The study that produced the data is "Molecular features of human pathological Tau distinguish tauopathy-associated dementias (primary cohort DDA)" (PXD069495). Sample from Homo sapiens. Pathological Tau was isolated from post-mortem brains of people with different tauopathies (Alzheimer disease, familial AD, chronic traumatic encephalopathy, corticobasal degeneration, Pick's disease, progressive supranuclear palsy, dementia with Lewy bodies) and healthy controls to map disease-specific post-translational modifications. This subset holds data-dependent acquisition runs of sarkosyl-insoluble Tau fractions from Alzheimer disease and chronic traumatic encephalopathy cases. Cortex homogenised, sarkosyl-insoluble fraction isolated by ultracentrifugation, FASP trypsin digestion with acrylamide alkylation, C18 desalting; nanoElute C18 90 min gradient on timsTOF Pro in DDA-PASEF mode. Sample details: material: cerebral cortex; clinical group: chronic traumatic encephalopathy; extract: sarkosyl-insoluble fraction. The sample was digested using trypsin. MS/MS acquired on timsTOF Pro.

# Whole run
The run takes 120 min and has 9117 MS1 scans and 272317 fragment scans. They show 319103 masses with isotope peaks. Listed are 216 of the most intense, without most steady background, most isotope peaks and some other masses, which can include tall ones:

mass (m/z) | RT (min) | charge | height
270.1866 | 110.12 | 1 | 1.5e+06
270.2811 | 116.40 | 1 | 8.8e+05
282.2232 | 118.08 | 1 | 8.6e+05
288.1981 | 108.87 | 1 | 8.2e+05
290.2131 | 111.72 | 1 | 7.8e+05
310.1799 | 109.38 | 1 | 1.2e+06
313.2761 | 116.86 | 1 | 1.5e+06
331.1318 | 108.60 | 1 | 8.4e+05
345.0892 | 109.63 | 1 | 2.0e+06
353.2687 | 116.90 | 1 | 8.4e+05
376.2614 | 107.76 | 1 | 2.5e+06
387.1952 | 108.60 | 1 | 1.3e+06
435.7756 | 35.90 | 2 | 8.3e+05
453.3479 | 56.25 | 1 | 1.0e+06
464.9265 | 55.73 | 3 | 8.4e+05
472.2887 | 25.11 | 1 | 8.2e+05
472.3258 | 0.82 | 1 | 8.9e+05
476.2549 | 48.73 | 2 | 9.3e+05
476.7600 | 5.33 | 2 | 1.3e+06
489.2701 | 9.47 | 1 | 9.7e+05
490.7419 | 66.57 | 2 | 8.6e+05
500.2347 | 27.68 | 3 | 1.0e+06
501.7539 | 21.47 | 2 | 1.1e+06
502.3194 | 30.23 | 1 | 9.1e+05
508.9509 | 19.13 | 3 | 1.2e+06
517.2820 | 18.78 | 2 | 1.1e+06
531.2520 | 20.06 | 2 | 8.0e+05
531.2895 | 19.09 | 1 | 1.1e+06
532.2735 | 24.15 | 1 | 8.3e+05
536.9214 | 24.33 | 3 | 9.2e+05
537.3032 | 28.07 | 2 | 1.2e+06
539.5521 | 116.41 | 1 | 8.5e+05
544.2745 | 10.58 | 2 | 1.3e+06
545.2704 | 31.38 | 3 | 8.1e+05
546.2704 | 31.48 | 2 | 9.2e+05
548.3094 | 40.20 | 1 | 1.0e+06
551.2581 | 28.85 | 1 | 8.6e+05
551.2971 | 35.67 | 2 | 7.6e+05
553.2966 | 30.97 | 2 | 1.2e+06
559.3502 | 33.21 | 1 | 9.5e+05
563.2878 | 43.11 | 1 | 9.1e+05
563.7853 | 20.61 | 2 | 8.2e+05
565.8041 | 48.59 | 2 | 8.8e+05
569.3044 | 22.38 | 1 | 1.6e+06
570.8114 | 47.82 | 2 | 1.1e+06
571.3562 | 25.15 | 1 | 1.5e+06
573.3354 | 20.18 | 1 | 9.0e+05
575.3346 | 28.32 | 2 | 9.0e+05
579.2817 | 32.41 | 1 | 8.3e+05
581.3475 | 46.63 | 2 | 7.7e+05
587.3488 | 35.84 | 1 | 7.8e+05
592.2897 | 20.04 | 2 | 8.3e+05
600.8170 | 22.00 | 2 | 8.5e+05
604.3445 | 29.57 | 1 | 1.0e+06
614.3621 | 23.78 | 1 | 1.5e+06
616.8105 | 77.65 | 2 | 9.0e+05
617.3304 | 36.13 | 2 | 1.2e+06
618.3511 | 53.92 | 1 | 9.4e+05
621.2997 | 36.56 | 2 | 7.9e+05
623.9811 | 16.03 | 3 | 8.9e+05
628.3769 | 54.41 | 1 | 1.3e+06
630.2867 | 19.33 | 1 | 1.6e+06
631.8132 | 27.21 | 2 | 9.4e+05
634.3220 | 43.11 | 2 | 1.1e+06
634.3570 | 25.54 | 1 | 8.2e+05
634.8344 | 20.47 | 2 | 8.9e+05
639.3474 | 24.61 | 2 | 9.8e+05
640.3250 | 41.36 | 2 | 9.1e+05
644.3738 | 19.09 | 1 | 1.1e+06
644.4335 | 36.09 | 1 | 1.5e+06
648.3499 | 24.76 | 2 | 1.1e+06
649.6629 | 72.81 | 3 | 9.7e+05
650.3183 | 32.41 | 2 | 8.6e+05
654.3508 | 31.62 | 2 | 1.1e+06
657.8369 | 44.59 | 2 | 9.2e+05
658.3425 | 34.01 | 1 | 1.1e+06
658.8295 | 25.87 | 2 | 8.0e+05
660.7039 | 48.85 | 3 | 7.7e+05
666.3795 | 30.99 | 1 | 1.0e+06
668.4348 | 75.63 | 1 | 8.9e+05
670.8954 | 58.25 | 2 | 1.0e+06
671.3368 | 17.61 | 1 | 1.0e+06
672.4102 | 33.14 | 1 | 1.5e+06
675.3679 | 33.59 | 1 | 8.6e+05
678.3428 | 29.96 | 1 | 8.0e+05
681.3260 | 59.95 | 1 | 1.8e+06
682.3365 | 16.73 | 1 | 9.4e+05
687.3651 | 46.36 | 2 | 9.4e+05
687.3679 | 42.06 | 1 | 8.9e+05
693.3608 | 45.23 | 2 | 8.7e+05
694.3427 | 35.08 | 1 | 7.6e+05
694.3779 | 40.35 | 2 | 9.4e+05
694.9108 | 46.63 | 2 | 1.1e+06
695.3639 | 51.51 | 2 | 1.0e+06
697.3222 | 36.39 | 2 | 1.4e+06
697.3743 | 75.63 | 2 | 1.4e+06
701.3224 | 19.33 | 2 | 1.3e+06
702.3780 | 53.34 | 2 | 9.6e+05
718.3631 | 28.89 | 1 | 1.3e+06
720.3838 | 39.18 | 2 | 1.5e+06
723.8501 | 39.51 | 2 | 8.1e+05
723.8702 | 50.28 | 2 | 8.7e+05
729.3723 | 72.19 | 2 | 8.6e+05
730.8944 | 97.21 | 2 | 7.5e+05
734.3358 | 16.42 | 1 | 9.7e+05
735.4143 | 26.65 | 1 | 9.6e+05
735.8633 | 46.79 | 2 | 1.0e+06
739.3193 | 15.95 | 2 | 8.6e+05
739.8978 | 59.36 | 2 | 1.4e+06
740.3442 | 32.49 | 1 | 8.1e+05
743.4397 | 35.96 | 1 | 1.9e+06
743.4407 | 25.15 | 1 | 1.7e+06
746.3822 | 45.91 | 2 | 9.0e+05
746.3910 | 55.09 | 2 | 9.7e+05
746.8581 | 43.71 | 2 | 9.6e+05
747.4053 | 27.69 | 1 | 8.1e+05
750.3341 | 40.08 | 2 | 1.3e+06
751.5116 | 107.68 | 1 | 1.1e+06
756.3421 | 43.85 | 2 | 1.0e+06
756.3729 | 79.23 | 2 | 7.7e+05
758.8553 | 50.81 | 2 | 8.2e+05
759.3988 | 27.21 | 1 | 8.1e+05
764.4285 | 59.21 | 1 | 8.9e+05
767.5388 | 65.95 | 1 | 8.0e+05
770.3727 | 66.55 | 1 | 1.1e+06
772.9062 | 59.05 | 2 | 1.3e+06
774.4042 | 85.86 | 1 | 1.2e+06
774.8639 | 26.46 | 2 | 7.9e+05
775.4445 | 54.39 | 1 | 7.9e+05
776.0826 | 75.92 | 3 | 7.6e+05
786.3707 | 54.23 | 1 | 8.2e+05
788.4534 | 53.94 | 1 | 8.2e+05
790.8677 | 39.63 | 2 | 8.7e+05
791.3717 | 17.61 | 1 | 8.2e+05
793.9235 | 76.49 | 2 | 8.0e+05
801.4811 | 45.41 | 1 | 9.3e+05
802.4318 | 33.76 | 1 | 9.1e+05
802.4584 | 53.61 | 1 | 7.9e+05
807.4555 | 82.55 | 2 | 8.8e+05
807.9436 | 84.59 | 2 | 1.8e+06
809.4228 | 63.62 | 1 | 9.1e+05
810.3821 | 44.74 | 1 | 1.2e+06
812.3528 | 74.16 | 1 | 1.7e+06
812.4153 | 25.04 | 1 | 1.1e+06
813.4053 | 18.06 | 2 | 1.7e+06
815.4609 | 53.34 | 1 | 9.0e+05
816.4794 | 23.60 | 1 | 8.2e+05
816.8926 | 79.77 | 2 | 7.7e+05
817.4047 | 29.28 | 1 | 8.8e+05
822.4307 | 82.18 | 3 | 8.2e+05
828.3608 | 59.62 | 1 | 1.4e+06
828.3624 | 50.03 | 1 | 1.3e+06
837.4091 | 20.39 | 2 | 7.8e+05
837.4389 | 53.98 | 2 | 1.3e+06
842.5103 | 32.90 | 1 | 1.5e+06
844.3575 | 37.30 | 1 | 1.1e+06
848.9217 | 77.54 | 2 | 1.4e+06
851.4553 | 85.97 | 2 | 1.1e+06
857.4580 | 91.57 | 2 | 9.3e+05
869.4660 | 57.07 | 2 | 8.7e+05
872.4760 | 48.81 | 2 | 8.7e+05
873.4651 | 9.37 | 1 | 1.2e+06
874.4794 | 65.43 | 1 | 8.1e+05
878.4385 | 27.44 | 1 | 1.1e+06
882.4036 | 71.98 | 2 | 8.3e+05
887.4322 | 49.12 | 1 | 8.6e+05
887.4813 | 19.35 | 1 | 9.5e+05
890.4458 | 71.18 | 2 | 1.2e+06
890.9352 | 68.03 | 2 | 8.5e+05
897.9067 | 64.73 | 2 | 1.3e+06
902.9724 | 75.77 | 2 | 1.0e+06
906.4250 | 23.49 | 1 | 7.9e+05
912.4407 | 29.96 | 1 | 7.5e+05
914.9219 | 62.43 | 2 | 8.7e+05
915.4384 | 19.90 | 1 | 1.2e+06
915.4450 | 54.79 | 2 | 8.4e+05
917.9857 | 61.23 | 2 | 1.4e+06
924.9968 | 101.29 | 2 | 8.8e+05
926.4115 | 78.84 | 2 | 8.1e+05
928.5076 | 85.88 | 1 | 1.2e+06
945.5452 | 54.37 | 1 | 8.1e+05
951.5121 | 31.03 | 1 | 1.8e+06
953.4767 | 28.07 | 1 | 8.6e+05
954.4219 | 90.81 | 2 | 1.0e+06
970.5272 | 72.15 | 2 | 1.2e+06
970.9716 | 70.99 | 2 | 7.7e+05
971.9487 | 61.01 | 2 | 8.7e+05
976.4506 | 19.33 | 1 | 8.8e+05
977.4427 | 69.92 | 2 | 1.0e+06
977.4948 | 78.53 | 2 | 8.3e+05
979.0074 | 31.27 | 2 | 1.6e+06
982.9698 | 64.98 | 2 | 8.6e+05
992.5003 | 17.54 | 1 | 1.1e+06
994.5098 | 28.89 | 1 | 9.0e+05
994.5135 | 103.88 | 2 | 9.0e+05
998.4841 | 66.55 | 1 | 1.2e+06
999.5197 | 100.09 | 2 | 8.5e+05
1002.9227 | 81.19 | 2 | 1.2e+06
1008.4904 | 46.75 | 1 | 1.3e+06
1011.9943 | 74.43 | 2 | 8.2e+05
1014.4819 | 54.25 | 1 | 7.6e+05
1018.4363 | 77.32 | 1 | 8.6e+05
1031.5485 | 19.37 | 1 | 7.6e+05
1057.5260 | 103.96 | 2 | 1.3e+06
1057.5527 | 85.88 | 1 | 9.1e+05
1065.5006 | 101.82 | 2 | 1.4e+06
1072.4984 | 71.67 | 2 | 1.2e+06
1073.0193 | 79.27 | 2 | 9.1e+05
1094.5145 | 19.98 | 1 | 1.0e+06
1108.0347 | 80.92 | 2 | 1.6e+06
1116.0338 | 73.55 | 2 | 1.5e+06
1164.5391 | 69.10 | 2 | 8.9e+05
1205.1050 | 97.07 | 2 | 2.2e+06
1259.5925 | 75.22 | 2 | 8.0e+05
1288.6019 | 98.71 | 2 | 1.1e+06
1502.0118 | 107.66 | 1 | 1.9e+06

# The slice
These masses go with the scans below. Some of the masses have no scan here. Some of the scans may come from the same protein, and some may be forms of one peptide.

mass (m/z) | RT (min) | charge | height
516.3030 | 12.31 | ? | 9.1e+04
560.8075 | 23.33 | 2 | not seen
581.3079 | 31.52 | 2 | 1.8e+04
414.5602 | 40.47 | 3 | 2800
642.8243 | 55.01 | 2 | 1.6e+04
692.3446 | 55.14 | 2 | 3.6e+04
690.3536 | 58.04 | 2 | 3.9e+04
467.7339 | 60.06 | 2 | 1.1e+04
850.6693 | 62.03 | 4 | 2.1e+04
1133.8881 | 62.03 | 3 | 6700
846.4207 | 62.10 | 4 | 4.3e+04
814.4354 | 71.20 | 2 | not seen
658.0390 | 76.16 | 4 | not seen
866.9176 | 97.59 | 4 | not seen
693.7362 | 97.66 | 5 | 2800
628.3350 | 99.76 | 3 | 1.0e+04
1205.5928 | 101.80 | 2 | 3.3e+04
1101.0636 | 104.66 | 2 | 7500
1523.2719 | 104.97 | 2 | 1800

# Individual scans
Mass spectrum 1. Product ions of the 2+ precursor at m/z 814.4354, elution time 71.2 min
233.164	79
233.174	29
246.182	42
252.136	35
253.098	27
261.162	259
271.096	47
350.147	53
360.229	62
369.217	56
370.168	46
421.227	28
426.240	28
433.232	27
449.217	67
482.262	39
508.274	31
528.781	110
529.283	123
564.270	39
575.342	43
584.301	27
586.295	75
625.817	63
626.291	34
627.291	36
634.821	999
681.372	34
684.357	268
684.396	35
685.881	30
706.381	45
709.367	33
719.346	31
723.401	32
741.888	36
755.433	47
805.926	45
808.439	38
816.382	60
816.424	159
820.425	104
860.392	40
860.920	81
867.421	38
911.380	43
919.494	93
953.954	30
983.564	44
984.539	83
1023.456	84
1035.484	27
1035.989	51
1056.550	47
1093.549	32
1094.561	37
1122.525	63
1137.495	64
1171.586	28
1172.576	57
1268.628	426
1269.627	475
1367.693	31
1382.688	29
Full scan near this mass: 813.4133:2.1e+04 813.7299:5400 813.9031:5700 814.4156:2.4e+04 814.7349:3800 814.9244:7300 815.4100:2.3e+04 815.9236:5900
Annotation: y2 +VK at 246.182 | y5 +SEL at 575.342 | y6 +M at 706.381 | y7 +N at 820.425 | y8 +V at 919.494 | y9 +H at 1056.550 | y9++ at 528.781 | y10 +D at 1171.586 | y10++ at 586.295 | y11 +P at 1268.628 | y11++ at 634.821 | y12 +V at 1367.693 | y12++ at 684.357 | b2 +FL at 261.162 | b3 +V at 360.229 | b6 +PDH at 709.367 | b7 +V at 808.439 | b12 at 1382.688 | y11-H2O++ at 625.817 | b11-H2O++ at 626.291 | a2 at 233.164 | a6 at 681.372 | prec-NH3++ at 805.926 | int. PDH at 350.147 | int. VPDH at 449.217 | y9++ isotope at 529.283 | y11 isotope at 1269.627
Possible peptides:
1. FLVPDHVNMSELVK | 0.99

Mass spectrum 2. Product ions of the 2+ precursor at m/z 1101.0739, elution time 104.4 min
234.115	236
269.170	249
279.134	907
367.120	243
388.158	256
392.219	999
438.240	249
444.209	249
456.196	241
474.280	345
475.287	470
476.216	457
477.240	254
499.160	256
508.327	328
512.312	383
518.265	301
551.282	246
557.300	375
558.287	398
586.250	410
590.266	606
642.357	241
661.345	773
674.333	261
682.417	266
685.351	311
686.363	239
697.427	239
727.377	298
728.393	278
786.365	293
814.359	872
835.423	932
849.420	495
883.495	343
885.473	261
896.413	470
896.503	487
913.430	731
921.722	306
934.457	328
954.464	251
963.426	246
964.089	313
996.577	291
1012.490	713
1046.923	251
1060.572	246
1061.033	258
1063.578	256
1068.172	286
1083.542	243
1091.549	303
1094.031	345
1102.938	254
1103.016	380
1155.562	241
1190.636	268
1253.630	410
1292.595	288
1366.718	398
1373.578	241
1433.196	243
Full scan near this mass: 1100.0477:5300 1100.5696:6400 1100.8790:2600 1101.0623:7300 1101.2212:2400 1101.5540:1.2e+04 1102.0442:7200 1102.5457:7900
Annotation: y2 +PY at 279.134 | y3 +L at 392.219 | y7 at 835.423 | b5 at 586.250 | b7 +VE at 814.359 | b8 +V at 913.430 | b9 +V at 1012.490 | b11 +QL at 1253.630 | b12 +I at 1366.718 | b8-NH3 at 896.413 | a7 at 786.365 | int. ISNE at 444.209
Possible peptides:
1. NENIDVEVVQLISNEILPY | 0.90

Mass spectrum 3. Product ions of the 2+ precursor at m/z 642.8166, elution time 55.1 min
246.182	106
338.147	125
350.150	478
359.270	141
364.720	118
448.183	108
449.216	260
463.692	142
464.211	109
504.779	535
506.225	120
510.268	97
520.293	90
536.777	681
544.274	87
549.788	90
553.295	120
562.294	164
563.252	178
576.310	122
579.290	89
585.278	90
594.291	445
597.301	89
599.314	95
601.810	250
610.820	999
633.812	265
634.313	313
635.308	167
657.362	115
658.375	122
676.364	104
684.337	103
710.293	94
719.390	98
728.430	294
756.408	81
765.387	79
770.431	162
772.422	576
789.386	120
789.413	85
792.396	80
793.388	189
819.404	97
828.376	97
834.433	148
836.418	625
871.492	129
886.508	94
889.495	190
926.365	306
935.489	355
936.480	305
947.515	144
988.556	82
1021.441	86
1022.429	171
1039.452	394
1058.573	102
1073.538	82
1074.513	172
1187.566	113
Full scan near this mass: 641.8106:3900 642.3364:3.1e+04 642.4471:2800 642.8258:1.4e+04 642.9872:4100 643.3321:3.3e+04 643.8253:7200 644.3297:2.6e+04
Annotation: y2 +VK at 246.182 | y3 +L at 359.270 | y7 at 836.418 | y8 +V at 935.489 | y9++ +H at 536.777 | y10 +D at 1187.566 | y10++ at 594.291 | b3 +PDH at 350.150 | b4 +V at 449.216 | b5 +N at 563.252 | b6 +M[+15.9949] at 710.293 | b8 +SE at 926.365 | b8++ at 463.692 | b9 +L at 1039.452 | y6-CH4SO at 658.375 | y7-CH4SO at 772.422 | y8-CH4SO at 871.492 | y9-CH4SO++ at 504.779 | y10-CH4SO++ at 562.294 | y10-H2O++ at 585.278 | b9-H2O at 1021.441 | b9-NH3 at 1022.429 | prec-CH4SO++ at 610.820 | prec-H2O++ at 633.812 | prec-NH3++ at 634.313
Possible peptides:
1. PDHVNM[+15.9949]SELVK | 0.99

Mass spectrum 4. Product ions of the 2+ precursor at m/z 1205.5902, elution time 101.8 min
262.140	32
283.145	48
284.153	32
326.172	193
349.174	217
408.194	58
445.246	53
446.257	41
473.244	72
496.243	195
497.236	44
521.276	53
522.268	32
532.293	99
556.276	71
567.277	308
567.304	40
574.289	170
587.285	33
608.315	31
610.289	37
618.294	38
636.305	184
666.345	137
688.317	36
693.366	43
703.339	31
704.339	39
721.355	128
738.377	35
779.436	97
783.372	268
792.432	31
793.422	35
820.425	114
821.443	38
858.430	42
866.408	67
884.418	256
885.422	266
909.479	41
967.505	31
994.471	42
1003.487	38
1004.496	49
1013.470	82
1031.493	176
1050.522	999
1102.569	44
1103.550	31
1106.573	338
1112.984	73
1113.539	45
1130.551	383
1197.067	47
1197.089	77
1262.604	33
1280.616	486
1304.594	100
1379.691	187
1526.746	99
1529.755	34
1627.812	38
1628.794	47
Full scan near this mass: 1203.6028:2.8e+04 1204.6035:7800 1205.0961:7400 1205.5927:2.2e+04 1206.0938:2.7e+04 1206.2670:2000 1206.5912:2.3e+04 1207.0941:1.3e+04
Annotation: y2 +DK at 262.140 | y3 +S at 349.174 | y4 +F at 496.243 | y5 +A at 567.277 | y6 +V at 666.345 | y7 +I at 779.436 | y10 +PTE at 1106.573 | y11 +C[+71.0371] at 1280.616 | y12 +V at 1379.691 | y13 +F at 1526.746 | y14 +T at 1627.812 | y18++ at 1050.522 | b3 +FYP at 408.194 | b4 +L at 521.276 | b5 +D at 636.305 | b6 +F at 783.372 | b7 +T at 884.418 | b8 +F at 1031.493 | b9 +V at 1130.551 | b10 +C[+71.0371] at 1304.594 | y11-H2O at 1262.604 | b5-H2O at 618.294 | b7-H2O at 866.408 | b8-H2O at 1013.470 | a2 at 283.145 | a8 at 1003.487 | prec-NH3++ at 1197.067 | int. PLD at 326.172 | int. PLDFT at 574.289 | int. PLDFTF at 721.355 | b7 isotope at 885.422
Possible peptides:
1. FYPLDFTFVC[+71.0371]PTEIVAFSDK | 0.99

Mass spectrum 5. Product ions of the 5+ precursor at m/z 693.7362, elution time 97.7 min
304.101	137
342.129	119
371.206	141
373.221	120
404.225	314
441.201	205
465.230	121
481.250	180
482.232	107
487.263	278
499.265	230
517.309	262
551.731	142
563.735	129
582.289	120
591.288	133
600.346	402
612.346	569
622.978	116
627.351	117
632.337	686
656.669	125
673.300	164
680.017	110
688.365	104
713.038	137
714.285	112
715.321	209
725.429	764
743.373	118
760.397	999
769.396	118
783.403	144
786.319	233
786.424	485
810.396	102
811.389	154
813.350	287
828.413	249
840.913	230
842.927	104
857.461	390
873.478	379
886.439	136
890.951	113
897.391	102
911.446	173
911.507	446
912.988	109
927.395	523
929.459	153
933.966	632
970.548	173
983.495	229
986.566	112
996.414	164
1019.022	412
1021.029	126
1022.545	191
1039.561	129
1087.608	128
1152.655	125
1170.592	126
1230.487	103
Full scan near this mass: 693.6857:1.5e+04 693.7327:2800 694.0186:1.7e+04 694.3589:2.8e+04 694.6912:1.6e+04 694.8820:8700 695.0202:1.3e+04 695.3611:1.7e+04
Annotation: y3 +TPR at 373.221 | y4 +N at 487.263 | y5 +I at 600.346 | y6 +W at 786.424 | y7 +A at 857.461 | y8 +L at 970.548 | y13++ at 783.403 | y14++ +D at 840.913 | y16++ +SV at 933.966 | y16+++ at 622.978 | y17++ +V at 983.495 | y18++ +A at 1019.022 | b6 at 714.285 | b7 +V at 813.350 | b8 +N at 927.395 | b10 +C[+71.0371]E at 1230.487 | y6-NH3 at 769.396
Possible peptides:
1. ANEFHDVNC[+71.0371]EVVAVSVDSHFSHLAWINTPR | 0.99
Probable second peptide in the scan: EKDNIDITLQWLIQHSK, charge 3, m/z 694.37; its peaks: y3 at 371.206 | y4 at 499.265 | y5 at 612.346 | b6 at 715.321 | y6 at 725.429 | b7 at 828.413 | y7 at 911.507 | b8 at 929.459 | y9 at 1152.655 | b10 at 1170.592

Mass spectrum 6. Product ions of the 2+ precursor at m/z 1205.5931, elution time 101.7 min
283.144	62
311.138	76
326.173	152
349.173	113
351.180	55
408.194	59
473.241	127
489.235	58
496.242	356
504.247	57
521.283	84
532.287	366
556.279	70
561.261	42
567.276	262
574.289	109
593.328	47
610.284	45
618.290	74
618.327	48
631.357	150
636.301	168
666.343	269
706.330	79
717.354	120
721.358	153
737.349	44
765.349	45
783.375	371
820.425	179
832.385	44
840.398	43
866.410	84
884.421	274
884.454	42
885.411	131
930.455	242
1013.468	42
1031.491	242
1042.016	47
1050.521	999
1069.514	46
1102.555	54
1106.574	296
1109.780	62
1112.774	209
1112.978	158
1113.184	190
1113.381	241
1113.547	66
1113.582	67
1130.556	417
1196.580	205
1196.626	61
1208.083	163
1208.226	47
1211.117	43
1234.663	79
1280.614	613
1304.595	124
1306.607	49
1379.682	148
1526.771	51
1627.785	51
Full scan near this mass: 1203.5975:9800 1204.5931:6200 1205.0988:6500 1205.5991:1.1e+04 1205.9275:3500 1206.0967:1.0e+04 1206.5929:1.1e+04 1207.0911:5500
Same precursor as scan 4 and at about the same time. Shared peaks include scan 4's y5, y6, y10, y11, y12, y13, y14 and y18++.
Annotation: y3 +SDK at 349.173 | y4 +F at 496.242 | y5 +A at 567.276 | y6 +V at 666.343 | y10 at 1106.574 | y11 +C[+71.0371] at 1280.614 | y12 +V at 1379.682 | y13 +F at 1526.771 | y14 +T at 1627.785 | y18++ at 1050.521 | b2 +FY at 311.138 | b3 +P at 408.194 | b4 +L at 521.283 | b5 +D at 636.301 | b6 +F at 783.375 | b7 +T at 884.421 | b8 +F at 1031.491 | b9 +V at 1130.556 | b10 +C[+71.0371] at 1304.595 | y18-NH3++ at 1042.016 | b5-H2O at 618.290 | b6-H2O at 765.349 | b7-H2O at 866.410 | b8-H2O at 1013.468 | a2 at 283.144 | a9 at 1102.555 | prec-H2O++ at 1196.580 | int. PLD at 326.173 | int. PLDF at 473.241 | int. YPLD at 489.235 | int. PLDFT at 574.289 | int. PLDFTF at 721.358
Possible peptides:
1. FYPLDFTFVC[+71.0371]PTEIVAFSDK | 0.99

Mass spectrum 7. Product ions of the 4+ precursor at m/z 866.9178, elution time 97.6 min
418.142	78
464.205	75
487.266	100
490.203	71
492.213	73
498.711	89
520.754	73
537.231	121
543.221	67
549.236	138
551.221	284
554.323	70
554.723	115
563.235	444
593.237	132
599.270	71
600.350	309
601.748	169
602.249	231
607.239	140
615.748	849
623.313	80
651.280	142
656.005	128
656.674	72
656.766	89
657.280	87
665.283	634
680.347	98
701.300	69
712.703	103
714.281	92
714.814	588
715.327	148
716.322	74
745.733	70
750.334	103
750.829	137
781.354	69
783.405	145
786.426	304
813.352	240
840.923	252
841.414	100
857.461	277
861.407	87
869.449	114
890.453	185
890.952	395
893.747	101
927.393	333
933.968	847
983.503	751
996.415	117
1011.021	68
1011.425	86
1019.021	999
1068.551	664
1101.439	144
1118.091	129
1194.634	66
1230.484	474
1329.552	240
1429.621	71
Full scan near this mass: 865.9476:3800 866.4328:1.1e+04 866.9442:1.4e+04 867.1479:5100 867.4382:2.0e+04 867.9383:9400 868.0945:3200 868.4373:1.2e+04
The same neutral mass as scan 5, in a different charge state and at about the same time. The peaks in common include that scan's y5, y6, y7, y13++, y14++, y16++, y17++ and y18++.
Annotation: y4 at 487.266 | y5 +I at 600.350 | y6 +W at 786.426 | y7 +A at 857.461 | y10 +SHL at 1194.634 | y13++ +SHF at 783.405 | y14++ +D at 840.923 | y15++ +V at 890.453 | y16++ +S at 933.968 | y17++ +V at 983.503 | y17+++ at 656.005 | y18++ +A at 1019.021 | y19++ +V at 1068.551 | y19+++ at 712.703 | y20++ +V at 1118.091 | y20+++ at 745.733 | b6 at 714.281 | b7 +V at 813.352 | b8 +N at 927.393 | b8++ at 464.205 | b9 +C[+71.0371] at 1101.439 | b9++ at 551.221 | b10 +E at 1230.484 | b10++ at 615.748 | b11 +V at 1329.552 | b11++ at 665.283 | b12++ +V at 714.814 | b13++ +A at 750.334 | b24+++ at 893.747 | b10-NH3++ at 607.239 | b11-NH3++ at 656.766 | int. NC[+71.0371]E at 418.142 | b13++ isotope at 750.829
Possible peptides:
1. ANEFHDVNC[+71.0371]EVVAVSVDSHFSHLAWINTPR | 0.99

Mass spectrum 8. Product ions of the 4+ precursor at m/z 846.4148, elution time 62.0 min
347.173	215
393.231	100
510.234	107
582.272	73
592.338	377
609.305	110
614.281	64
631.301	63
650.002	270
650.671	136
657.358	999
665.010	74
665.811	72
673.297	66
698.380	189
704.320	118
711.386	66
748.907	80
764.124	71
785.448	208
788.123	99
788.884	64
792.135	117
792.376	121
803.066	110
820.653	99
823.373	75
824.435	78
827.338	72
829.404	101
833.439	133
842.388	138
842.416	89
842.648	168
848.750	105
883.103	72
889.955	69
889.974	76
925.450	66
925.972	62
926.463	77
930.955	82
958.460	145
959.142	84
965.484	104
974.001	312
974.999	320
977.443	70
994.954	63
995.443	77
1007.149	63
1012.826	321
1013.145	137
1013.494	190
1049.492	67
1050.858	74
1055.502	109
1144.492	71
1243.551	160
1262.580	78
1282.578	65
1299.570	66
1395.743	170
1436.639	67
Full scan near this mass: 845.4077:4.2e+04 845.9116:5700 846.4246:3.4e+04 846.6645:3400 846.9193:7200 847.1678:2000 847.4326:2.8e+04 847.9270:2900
Annotation: y7 at 657.358 | y8 +K at 785.448 | y8++ at 393.231 | y12++ at 592.338 | y14 +PD at 1395.743 | y14++ at 698.380 | y15++ +T at 748.907 | y18++ +AN[-17.0265]W at 925.972 | y19+++ +P at 650.002 | y23+++ at 803.066 | y24+++ +H at 848.750 | y26+++ +ET at 925.450 | y27+++ +V at 958.460 | y28+++ +Y at 1012.826 | y29+++ +Q at 1055.502 | b3 +AFQ at 347.173 | b4 +Y at 510.234 | b5 +V at 609.305 | b11++ at 631.301 | b23++ at 1299.570 | y16-NH3++ at 833.439 | y19-H2O++ at 965.484 | b10-H2O at 1144.492 | b11-H2O at 1243.551
Possible peptides:
1. AFQYVETHGEVC[+71.0371]PAN[-17.0265]WTPDSPTIKPSPAASK | 0.35
2. other | 0.65

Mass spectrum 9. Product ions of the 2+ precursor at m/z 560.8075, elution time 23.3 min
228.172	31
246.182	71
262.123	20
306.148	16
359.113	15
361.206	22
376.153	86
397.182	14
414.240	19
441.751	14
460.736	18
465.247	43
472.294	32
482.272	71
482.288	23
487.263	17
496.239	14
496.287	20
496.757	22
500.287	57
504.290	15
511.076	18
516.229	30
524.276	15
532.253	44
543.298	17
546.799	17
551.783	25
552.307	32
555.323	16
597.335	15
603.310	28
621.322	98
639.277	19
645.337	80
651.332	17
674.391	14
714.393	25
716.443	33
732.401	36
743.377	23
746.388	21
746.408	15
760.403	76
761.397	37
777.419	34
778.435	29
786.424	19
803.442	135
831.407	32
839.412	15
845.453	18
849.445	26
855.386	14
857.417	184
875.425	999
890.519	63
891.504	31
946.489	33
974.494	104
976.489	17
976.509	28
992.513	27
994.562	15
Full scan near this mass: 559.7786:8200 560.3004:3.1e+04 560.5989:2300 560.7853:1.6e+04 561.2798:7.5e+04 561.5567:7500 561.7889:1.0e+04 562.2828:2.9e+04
Annotation: y2 +VK at 246.182 | y3 +D at 361.206 | y4 +Y at 524.276 | y5 +P at 621.322 | y6 +R at 777.419 | y7 +L at 890.519 | y8++ +T at 496.287 | b4 at 500.287 | b5 +P at 597.335 | b6 +Y at 760.403 | b7 +D at 875.425 | b8 +V at 974.494 | y2-H2O at 228.172 | y5-H2O at 603.310 | b4-H2O at 482.272 | b6-NH3 at 743.377 | b7-H2O at 857.417 | a6 at 732.401 | int. PYD at 376.153 | int. RPYD at 532.253
Possible peptides:
1. ETLRPYDVK | 0.99

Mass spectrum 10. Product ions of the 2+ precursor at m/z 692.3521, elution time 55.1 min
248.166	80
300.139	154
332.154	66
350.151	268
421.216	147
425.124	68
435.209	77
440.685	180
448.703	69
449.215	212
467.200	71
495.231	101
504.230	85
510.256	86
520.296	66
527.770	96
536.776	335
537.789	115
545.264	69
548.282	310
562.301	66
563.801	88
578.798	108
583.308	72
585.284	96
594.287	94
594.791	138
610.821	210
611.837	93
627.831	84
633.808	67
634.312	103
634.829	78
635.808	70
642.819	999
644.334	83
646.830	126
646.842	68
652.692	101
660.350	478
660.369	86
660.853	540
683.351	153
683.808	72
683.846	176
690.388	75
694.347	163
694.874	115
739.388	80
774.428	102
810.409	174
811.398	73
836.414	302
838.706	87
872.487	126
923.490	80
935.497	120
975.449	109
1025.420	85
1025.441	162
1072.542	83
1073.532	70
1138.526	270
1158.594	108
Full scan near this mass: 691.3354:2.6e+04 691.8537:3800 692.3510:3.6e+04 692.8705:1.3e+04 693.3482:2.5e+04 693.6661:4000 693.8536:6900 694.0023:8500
Against scan 3, the neutral mass is about 99.07 Da heavier. The peaks in common include scan 3's y7, y8, y9++ and y10++. Shifted by that mass: scan 3's b3 to 449.215 (b4 here), b4 to 548.282 (b5 here), b8 to 1025.441 (b9 here), b9 to 1138.526 (b10 here).
Annotation: y7 at 836.414 | y8 +V at 935.497 | y9 +H at 1072.542 | y9++ at 536.776 | y10++ +D at 594.287 | y11++ +P at 642.819 | b4 at 449.215 | b5 +V at 548.282 | b8++ +NM[+15.9949]S at 448.703 | b9 +E at 1025.441 | b10 +L at 1138.526 | y9-H2O++ at 527.770 | y10-H2O++ at 585.284 | y11-CH4SO++ at 610.821 | y11-H2O++ at 633.808 | y11-NH3++ at 634.312 | prec-CH4SO++ at 660.350 | prec-H2O++ at 683.351 | prec-NH3++ at 683.846 | y10++ isotope at 594.791 | prec-CH4SO++ isotope at 660.853
Possible peptides:
1. VPDHVNM[+15.9949]SELVK | 0.99

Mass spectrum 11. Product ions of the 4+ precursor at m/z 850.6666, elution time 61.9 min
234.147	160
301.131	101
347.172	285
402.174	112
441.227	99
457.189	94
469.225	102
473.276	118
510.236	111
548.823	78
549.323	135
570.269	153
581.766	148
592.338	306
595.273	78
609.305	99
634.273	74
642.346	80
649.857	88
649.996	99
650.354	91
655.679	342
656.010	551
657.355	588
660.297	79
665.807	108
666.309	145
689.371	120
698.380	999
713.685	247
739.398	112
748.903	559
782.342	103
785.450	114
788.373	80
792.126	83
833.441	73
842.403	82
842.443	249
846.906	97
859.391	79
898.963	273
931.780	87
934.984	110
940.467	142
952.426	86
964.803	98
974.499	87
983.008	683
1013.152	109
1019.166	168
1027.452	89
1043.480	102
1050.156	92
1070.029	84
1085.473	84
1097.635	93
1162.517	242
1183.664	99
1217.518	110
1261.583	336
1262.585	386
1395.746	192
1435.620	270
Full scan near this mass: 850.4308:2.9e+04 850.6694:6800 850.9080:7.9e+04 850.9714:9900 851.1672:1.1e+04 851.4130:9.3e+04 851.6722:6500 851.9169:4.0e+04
Annotation: y2 +SK at 234.147 | y5 +PAA at 473.276 | y7 +PS at 657.355 | y8 +K at 785.450 | y11++ +PTI at 548.823 | y12 +S at 1183.664 | y12++ at 592.338 | y13++ +D at 649.857 | y14 +P at 1395.746 | y14++ at 698.380 | y15++ +T at 748.903 | y17++ +NW at 898.963 | y19++ +PA at 983.008 | y19+++ at 655.679 | y20++ +C[+71.0371] at 1070.029 | y20+++ at 713.685 | b3 +AFQ at 347.172 | b4 +Y at 510.236 | b5 +V at 609.305 | b10 at 1162.517 | b10++ at 581.766 | b11 +V at 1261.583 | b12 +C[+71.0371] at 1435.620 | b15++ +PAN at 859.391 | b16++ +W at 952.426 | y14-H2O++ at 689.371 | y16-NH3++ at 833.441 | y19-NH3++ at 974.499 | int. NW at 301.131 | int. C[+71.0371]PAN at 457.189 | int. PANWT at 570.269 | y13++ isotope at 650.354 | y19+++ isotope at 656.010 | b11 isotope at 1262.585
Possible peptides:
1. AFQYVETHGEVC[+71.0371]PANWTPDSPTIKPSPAASK | 0.99

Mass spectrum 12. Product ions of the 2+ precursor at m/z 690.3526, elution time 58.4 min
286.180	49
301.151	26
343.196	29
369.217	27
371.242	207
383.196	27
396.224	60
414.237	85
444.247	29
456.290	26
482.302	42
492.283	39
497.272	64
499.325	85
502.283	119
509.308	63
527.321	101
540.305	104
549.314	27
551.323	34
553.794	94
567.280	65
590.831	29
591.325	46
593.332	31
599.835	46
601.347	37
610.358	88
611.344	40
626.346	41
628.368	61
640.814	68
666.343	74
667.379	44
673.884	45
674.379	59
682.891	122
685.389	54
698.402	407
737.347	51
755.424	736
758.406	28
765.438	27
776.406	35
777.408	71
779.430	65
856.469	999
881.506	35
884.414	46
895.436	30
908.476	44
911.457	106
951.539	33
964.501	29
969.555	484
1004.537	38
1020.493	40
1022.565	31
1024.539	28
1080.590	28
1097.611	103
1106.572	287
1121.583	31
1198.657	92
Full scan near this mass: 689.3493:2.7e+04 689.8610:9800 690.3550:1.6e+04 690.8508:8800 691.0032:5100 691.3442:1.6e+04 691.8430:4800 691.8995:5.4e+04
Compared with scan 4, the neutral mass is about 1030.48 Da lighter. The peaks in common include that scan's y5, y6, y7 and y10.
Annotation: y5 at 567.280 | y6 +V at 666.343 | y7 +I at 779.430 | y8 +E at 908.476 | y10 +PT at 1106.572 | y10++ at 553.794 | y11++ +C[+71.0371] at 640.814
Possible peptides:
1. VC[+71.0371]PTEIVAFSDK | 0.80
2. other | 0.20

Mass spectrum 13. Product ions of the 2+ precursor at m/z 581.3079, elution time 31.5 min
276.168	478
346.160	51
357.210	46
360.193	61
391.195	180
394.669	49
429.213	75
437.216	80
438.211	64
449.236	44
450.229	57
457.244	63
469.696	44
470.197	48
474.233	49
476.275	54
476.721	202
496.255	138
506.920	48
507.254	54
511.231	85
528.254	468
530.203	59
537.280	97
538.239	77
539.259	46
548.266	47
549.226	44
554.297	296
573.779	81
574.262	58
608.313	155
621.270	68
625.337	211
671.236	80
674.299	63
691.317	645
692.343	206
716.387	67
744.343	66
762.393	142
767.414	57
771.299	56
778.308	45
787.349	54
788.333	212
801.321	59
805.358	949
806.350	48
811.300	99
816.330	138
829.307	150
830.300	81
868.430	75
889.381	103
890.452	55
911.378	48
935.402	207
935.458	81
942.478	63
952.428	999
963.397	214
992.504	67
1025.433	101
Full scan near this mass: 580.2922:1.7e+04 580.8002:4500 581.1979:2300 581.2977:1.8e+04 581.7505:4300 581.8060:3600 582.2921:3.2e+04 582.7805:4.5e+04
Annotation: y3 +YFK at 457.244 | y4 +P at 554.297 | y5 +A at 625.337 | y6 +H at 762.393 | y7 +Q at 890.452 | y8++ +T at 496.255 | b5 at 537.280 | b6 +A at 608.313 | b8 +PY at 868.430 | y2-H2O at 276.168 | y7-NH3++ at 437.216
Possible peptides:
1. AVTQHAPYFK | 0.90

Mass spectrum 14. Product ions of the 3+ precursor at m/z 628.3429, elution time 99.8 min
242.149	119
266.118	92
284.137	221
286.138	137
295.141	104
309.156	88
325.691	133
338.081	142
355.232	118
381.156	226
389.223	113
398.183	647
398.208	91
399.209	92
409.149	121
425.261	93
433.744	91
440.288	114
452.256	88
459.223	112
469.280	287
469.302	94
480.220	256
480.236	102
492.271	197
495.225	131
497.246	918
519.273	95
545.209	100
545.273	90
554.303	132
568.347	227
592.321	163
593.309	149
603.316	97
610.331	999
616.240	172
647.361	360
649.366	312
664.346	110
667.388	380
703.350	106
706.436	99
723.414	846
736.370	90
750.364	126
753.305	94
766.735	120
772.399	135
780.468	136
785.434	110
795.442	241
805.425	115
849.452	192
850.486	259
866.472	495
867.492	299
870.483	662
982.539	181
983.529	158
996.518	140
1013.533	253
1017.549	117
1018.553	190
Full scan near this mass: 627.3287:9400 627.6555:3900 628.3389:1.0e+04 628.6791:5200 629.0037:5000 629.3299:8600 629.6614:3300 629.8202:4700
Annotation: y2 +QH at 284.137 | y3 +N at 398.183 | y4 +V at 497.246 | y5 +L at 610.331 | y6 +L at 723.414 | y7 +F at 870.483 | y8 +F at 1017.549 | b2 +LQ at 242.149 | b3 +L at 355.232 | b4 +N at 469.280 | b6 +PT at 667.388 | b7 +Q at 795.442 | b8 +A at 866.472 | b9 +F at 1013.533 | y3-NH3 at 381.156 | y4-NH3 at 480.220 | y5-NH3 at 593.309 | b4-NH3 at 452.256 | b6-H2O at 649.366 | b8-NH3 at 849.452 | b9-NH3 at 996.518 | int. LLVN at 440.288 | int. PTQAF at 545.273
Possible peptides:
1. LQLNPTQAFFLLVNQH | 0.99

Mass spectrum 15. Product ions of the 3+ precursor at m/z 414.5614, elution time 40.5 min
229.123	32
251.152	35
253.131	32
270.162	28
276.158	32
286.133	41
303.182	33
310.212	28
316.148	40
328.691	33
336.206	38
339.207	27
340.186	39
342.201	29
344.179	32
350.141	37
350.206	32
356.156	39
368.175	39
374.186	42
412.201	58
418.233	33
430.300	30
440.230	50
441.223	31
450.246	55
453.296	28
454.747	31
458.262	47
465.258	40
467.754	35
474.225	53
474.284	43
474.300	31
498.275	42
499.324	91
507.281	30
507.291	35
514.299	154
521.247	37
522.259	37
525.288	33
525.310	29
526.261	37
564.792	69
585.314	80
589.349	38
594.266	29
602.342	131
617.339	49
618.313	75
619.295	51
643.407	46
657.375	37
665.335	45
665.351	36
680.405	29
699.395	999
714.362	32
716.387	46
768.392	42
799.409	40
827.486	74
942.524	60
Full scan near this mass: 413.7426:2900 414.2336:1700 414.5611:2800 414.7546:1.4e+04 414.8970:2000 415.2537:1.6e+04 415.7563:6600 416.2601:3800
Annotation: y3 +WLR at 474.284 | y4 +Q at 602.342 | y5 +P at 699.395 | y5++ at 350.206 | y6 +K at 827.486 | y7 +D at 942.524 | y8++ +A at 507.281 | y9++ +D at 564.792 | b2 +LD at 229.123 | b7 at 768.392 | y4-NH3 at 585.314 | y8-H2O++ at 498.275 | b5-NH3 at 526.261 | int. PQW at 412.201
Possible peptides:
1. LDADKPQWLR | 0.99

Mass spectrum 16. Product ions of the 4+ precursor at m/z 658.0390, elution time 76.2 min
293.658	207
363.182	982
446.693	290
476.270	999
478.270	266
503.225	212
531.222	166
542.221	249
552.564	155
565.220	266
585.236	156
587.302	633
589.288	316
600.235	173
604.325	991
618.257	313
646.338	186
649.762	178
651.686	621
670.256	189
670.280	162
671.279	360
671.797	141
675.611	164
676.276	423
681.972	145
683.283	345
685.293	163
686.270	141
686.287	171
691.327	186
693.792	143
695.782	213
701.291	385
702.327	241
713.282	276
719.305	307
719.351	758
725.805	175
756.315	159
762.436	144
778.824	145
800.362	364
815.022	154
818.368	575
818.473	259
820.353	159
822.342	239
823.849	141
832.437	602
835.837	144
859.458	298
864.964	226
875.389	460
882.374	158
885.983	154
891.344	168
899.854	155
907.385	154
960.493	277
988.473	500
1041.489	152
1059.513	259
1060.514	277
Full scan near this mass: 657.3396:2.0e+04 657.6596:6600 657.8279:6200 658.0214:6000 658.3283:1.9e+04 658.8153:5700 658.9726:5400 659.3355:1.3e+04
Annotation: no ion series assigned
Possible peptides: no reliable match

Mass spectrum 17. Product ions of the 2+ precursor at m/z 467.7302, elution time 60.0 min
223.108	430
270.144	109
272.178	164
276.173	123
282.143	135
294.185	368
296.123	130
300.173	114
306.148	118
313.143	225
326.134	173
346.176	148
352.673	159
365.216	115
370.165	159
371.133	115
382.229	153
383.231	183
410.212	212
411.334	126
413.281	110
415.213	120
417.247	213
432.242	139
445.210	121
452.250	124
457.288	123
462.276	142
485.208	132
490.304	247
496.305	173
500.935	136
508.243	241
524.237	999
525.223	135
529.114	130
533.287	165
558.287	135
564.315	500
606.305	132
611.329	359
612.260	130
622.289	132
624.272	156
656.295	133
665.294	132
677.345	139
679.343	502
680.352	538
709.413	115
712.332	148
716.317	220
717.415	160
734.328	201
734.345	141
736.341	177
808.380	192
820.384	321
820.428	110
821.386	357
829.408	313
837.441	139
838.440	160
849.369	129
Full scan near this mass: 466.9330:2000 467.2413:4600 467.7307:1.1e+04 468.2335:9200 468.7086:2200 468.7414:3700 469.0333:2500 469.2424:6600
Annotation: no ion series assigned
Possible peptides: no reliable match

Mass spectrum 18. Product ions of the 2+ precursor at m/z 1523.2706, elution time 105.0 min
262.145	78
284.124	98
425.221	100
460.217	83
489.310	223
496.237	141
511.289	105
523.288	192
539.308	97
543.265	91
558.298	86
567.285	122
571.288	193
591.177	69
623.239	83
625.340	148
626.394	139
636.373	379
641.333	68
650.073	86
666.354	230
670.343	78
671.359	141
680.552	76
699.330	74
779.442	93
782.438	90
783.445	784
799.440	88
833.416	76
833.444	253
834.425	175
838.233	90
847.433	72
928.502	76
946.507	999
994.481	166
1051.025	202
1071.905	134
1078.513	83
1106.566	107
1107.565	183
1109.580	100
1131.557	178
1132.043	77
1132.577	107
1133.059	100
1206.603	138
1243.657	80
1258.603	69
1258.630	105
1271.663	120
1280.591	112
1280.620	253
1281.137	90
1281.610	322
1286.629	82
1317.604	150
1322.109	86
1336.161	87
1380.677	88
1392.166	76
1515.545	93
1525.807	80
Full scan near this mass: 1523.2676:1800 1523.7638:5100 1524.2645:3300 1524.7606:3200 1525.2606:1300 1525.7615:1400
Relative to scan 6, this peptide measures about 635.36 Da heavier. Shared peaks include scan 6's y4, y5, y6, y10 and y11. Moved by the same mass: that scan's b2 to 946.507 (b7 here), b5 to 1271.663 (b10 here).
Annotation: y4 at 496.237 | y5 +A at 567.285 | y6 +V at 666.354 | y7 +I at 779.442 | y10 +PTE at 1106.566 | y11 +C[+71.0371] at 1280.620 | y19++ at 1132.043 | b4 at 489.310 | b5 +F at 636.373 | b6 +F at 783.445 | b7 +Y at 946.507 | b10 +PLD at 1271.663 | b7-H2O at 928.502 | int. LFFY at 571.288
Possible peptides:
1. YLVLFFYPLDFTFVC[+71.0371]PTEIVAFSDK | 0.90

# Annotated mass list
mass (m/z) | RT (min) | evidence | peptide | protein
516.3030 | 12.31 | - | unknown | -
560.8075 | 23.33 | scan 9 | ETLRPYDVK | KCNQ3 (or a close relative)
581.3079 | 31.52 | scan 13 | AVTQHAPYFK | PRDX3
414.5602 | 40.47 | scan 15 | LDADKPQWLR | MON2
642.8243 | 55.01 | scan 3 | PDHVNM[+15.9949]SELVK | MAP1LC3A
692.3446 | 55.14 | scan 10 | VPDHVNM[+15.9949]SELVK | MAP1LC3A
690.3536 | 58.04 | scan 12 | VC[+71.0371]PTEIVAFSDK (uncertain) | PRDX3, if the peptide is right
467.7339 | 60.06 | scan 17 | unknown | -
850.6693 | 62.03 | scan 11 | AFQYVETHGEVC[+71.0371]PANWTPDSPTIKPSPAASK | PRDX3
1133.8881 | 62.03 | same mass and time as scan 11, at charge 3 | AFQYVETHGEVC[+71.0371]PANWTPDSPTIKPSPAASK | PRDX3
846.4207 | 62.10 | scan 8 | AFQYVETHGEVC[+71.0371]PAN[-17.0265]WTPDSPTIKPSPAASK (only a guess) | PRDX3, if the peptide is right
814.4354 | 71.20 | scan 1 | FLVPDHVNMSELVK | MAP1LC3A
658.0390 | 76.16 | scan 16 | unknown | -
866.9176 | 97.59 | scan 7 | ANEFHDVNC[+71.0371]EVVAVSVDSHFSHLAWINTPR | PRDX3
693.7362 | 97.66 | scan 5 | ANEFHDVNC[+71.0371]EVVAVSVDSHFSHLAWINTPR | PRDX3
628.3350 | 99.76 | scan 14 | LQLNPTQAFFLLVNQH | MAP1LC3A
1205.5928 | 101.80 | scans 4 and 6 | FYPLDFTFVC[+71.0371]PTEIVAFSDK | PRDX3
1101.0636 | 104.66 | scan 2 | NENIDVEVVQLISNEILPY | MON2
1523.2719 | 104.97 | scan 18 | YLVLFFYPLDFTFVC[+71.0371]PTEIVAFSDK | PRDX3

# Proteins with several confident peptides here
- Scans 1, 3, 10 and 14: 4 peptides of Microtubule-associated protein 1 light chain 3 alpha (MAP1LC3A, Q9H492). These scans cover residues 52-65 and 71-86 of its 121 residues.
- Scans 2 and 15: 2 peptides of Protein MON2 homolog (MON2, Q7Z3U7). These scans cover residues 343-352 and 1519-1537 of its 1717 residues.
- Scans 4, 5, 6, 7, 11, 13 and 18: 5 peptides of Thioredoxin-dependent peroxide reductase, mitochondrial (PRDX3, P30048). These scans cover residues 64-73, 94-148 and 218-248 of its 256 residues. Scans 8 and 12 may belong here too.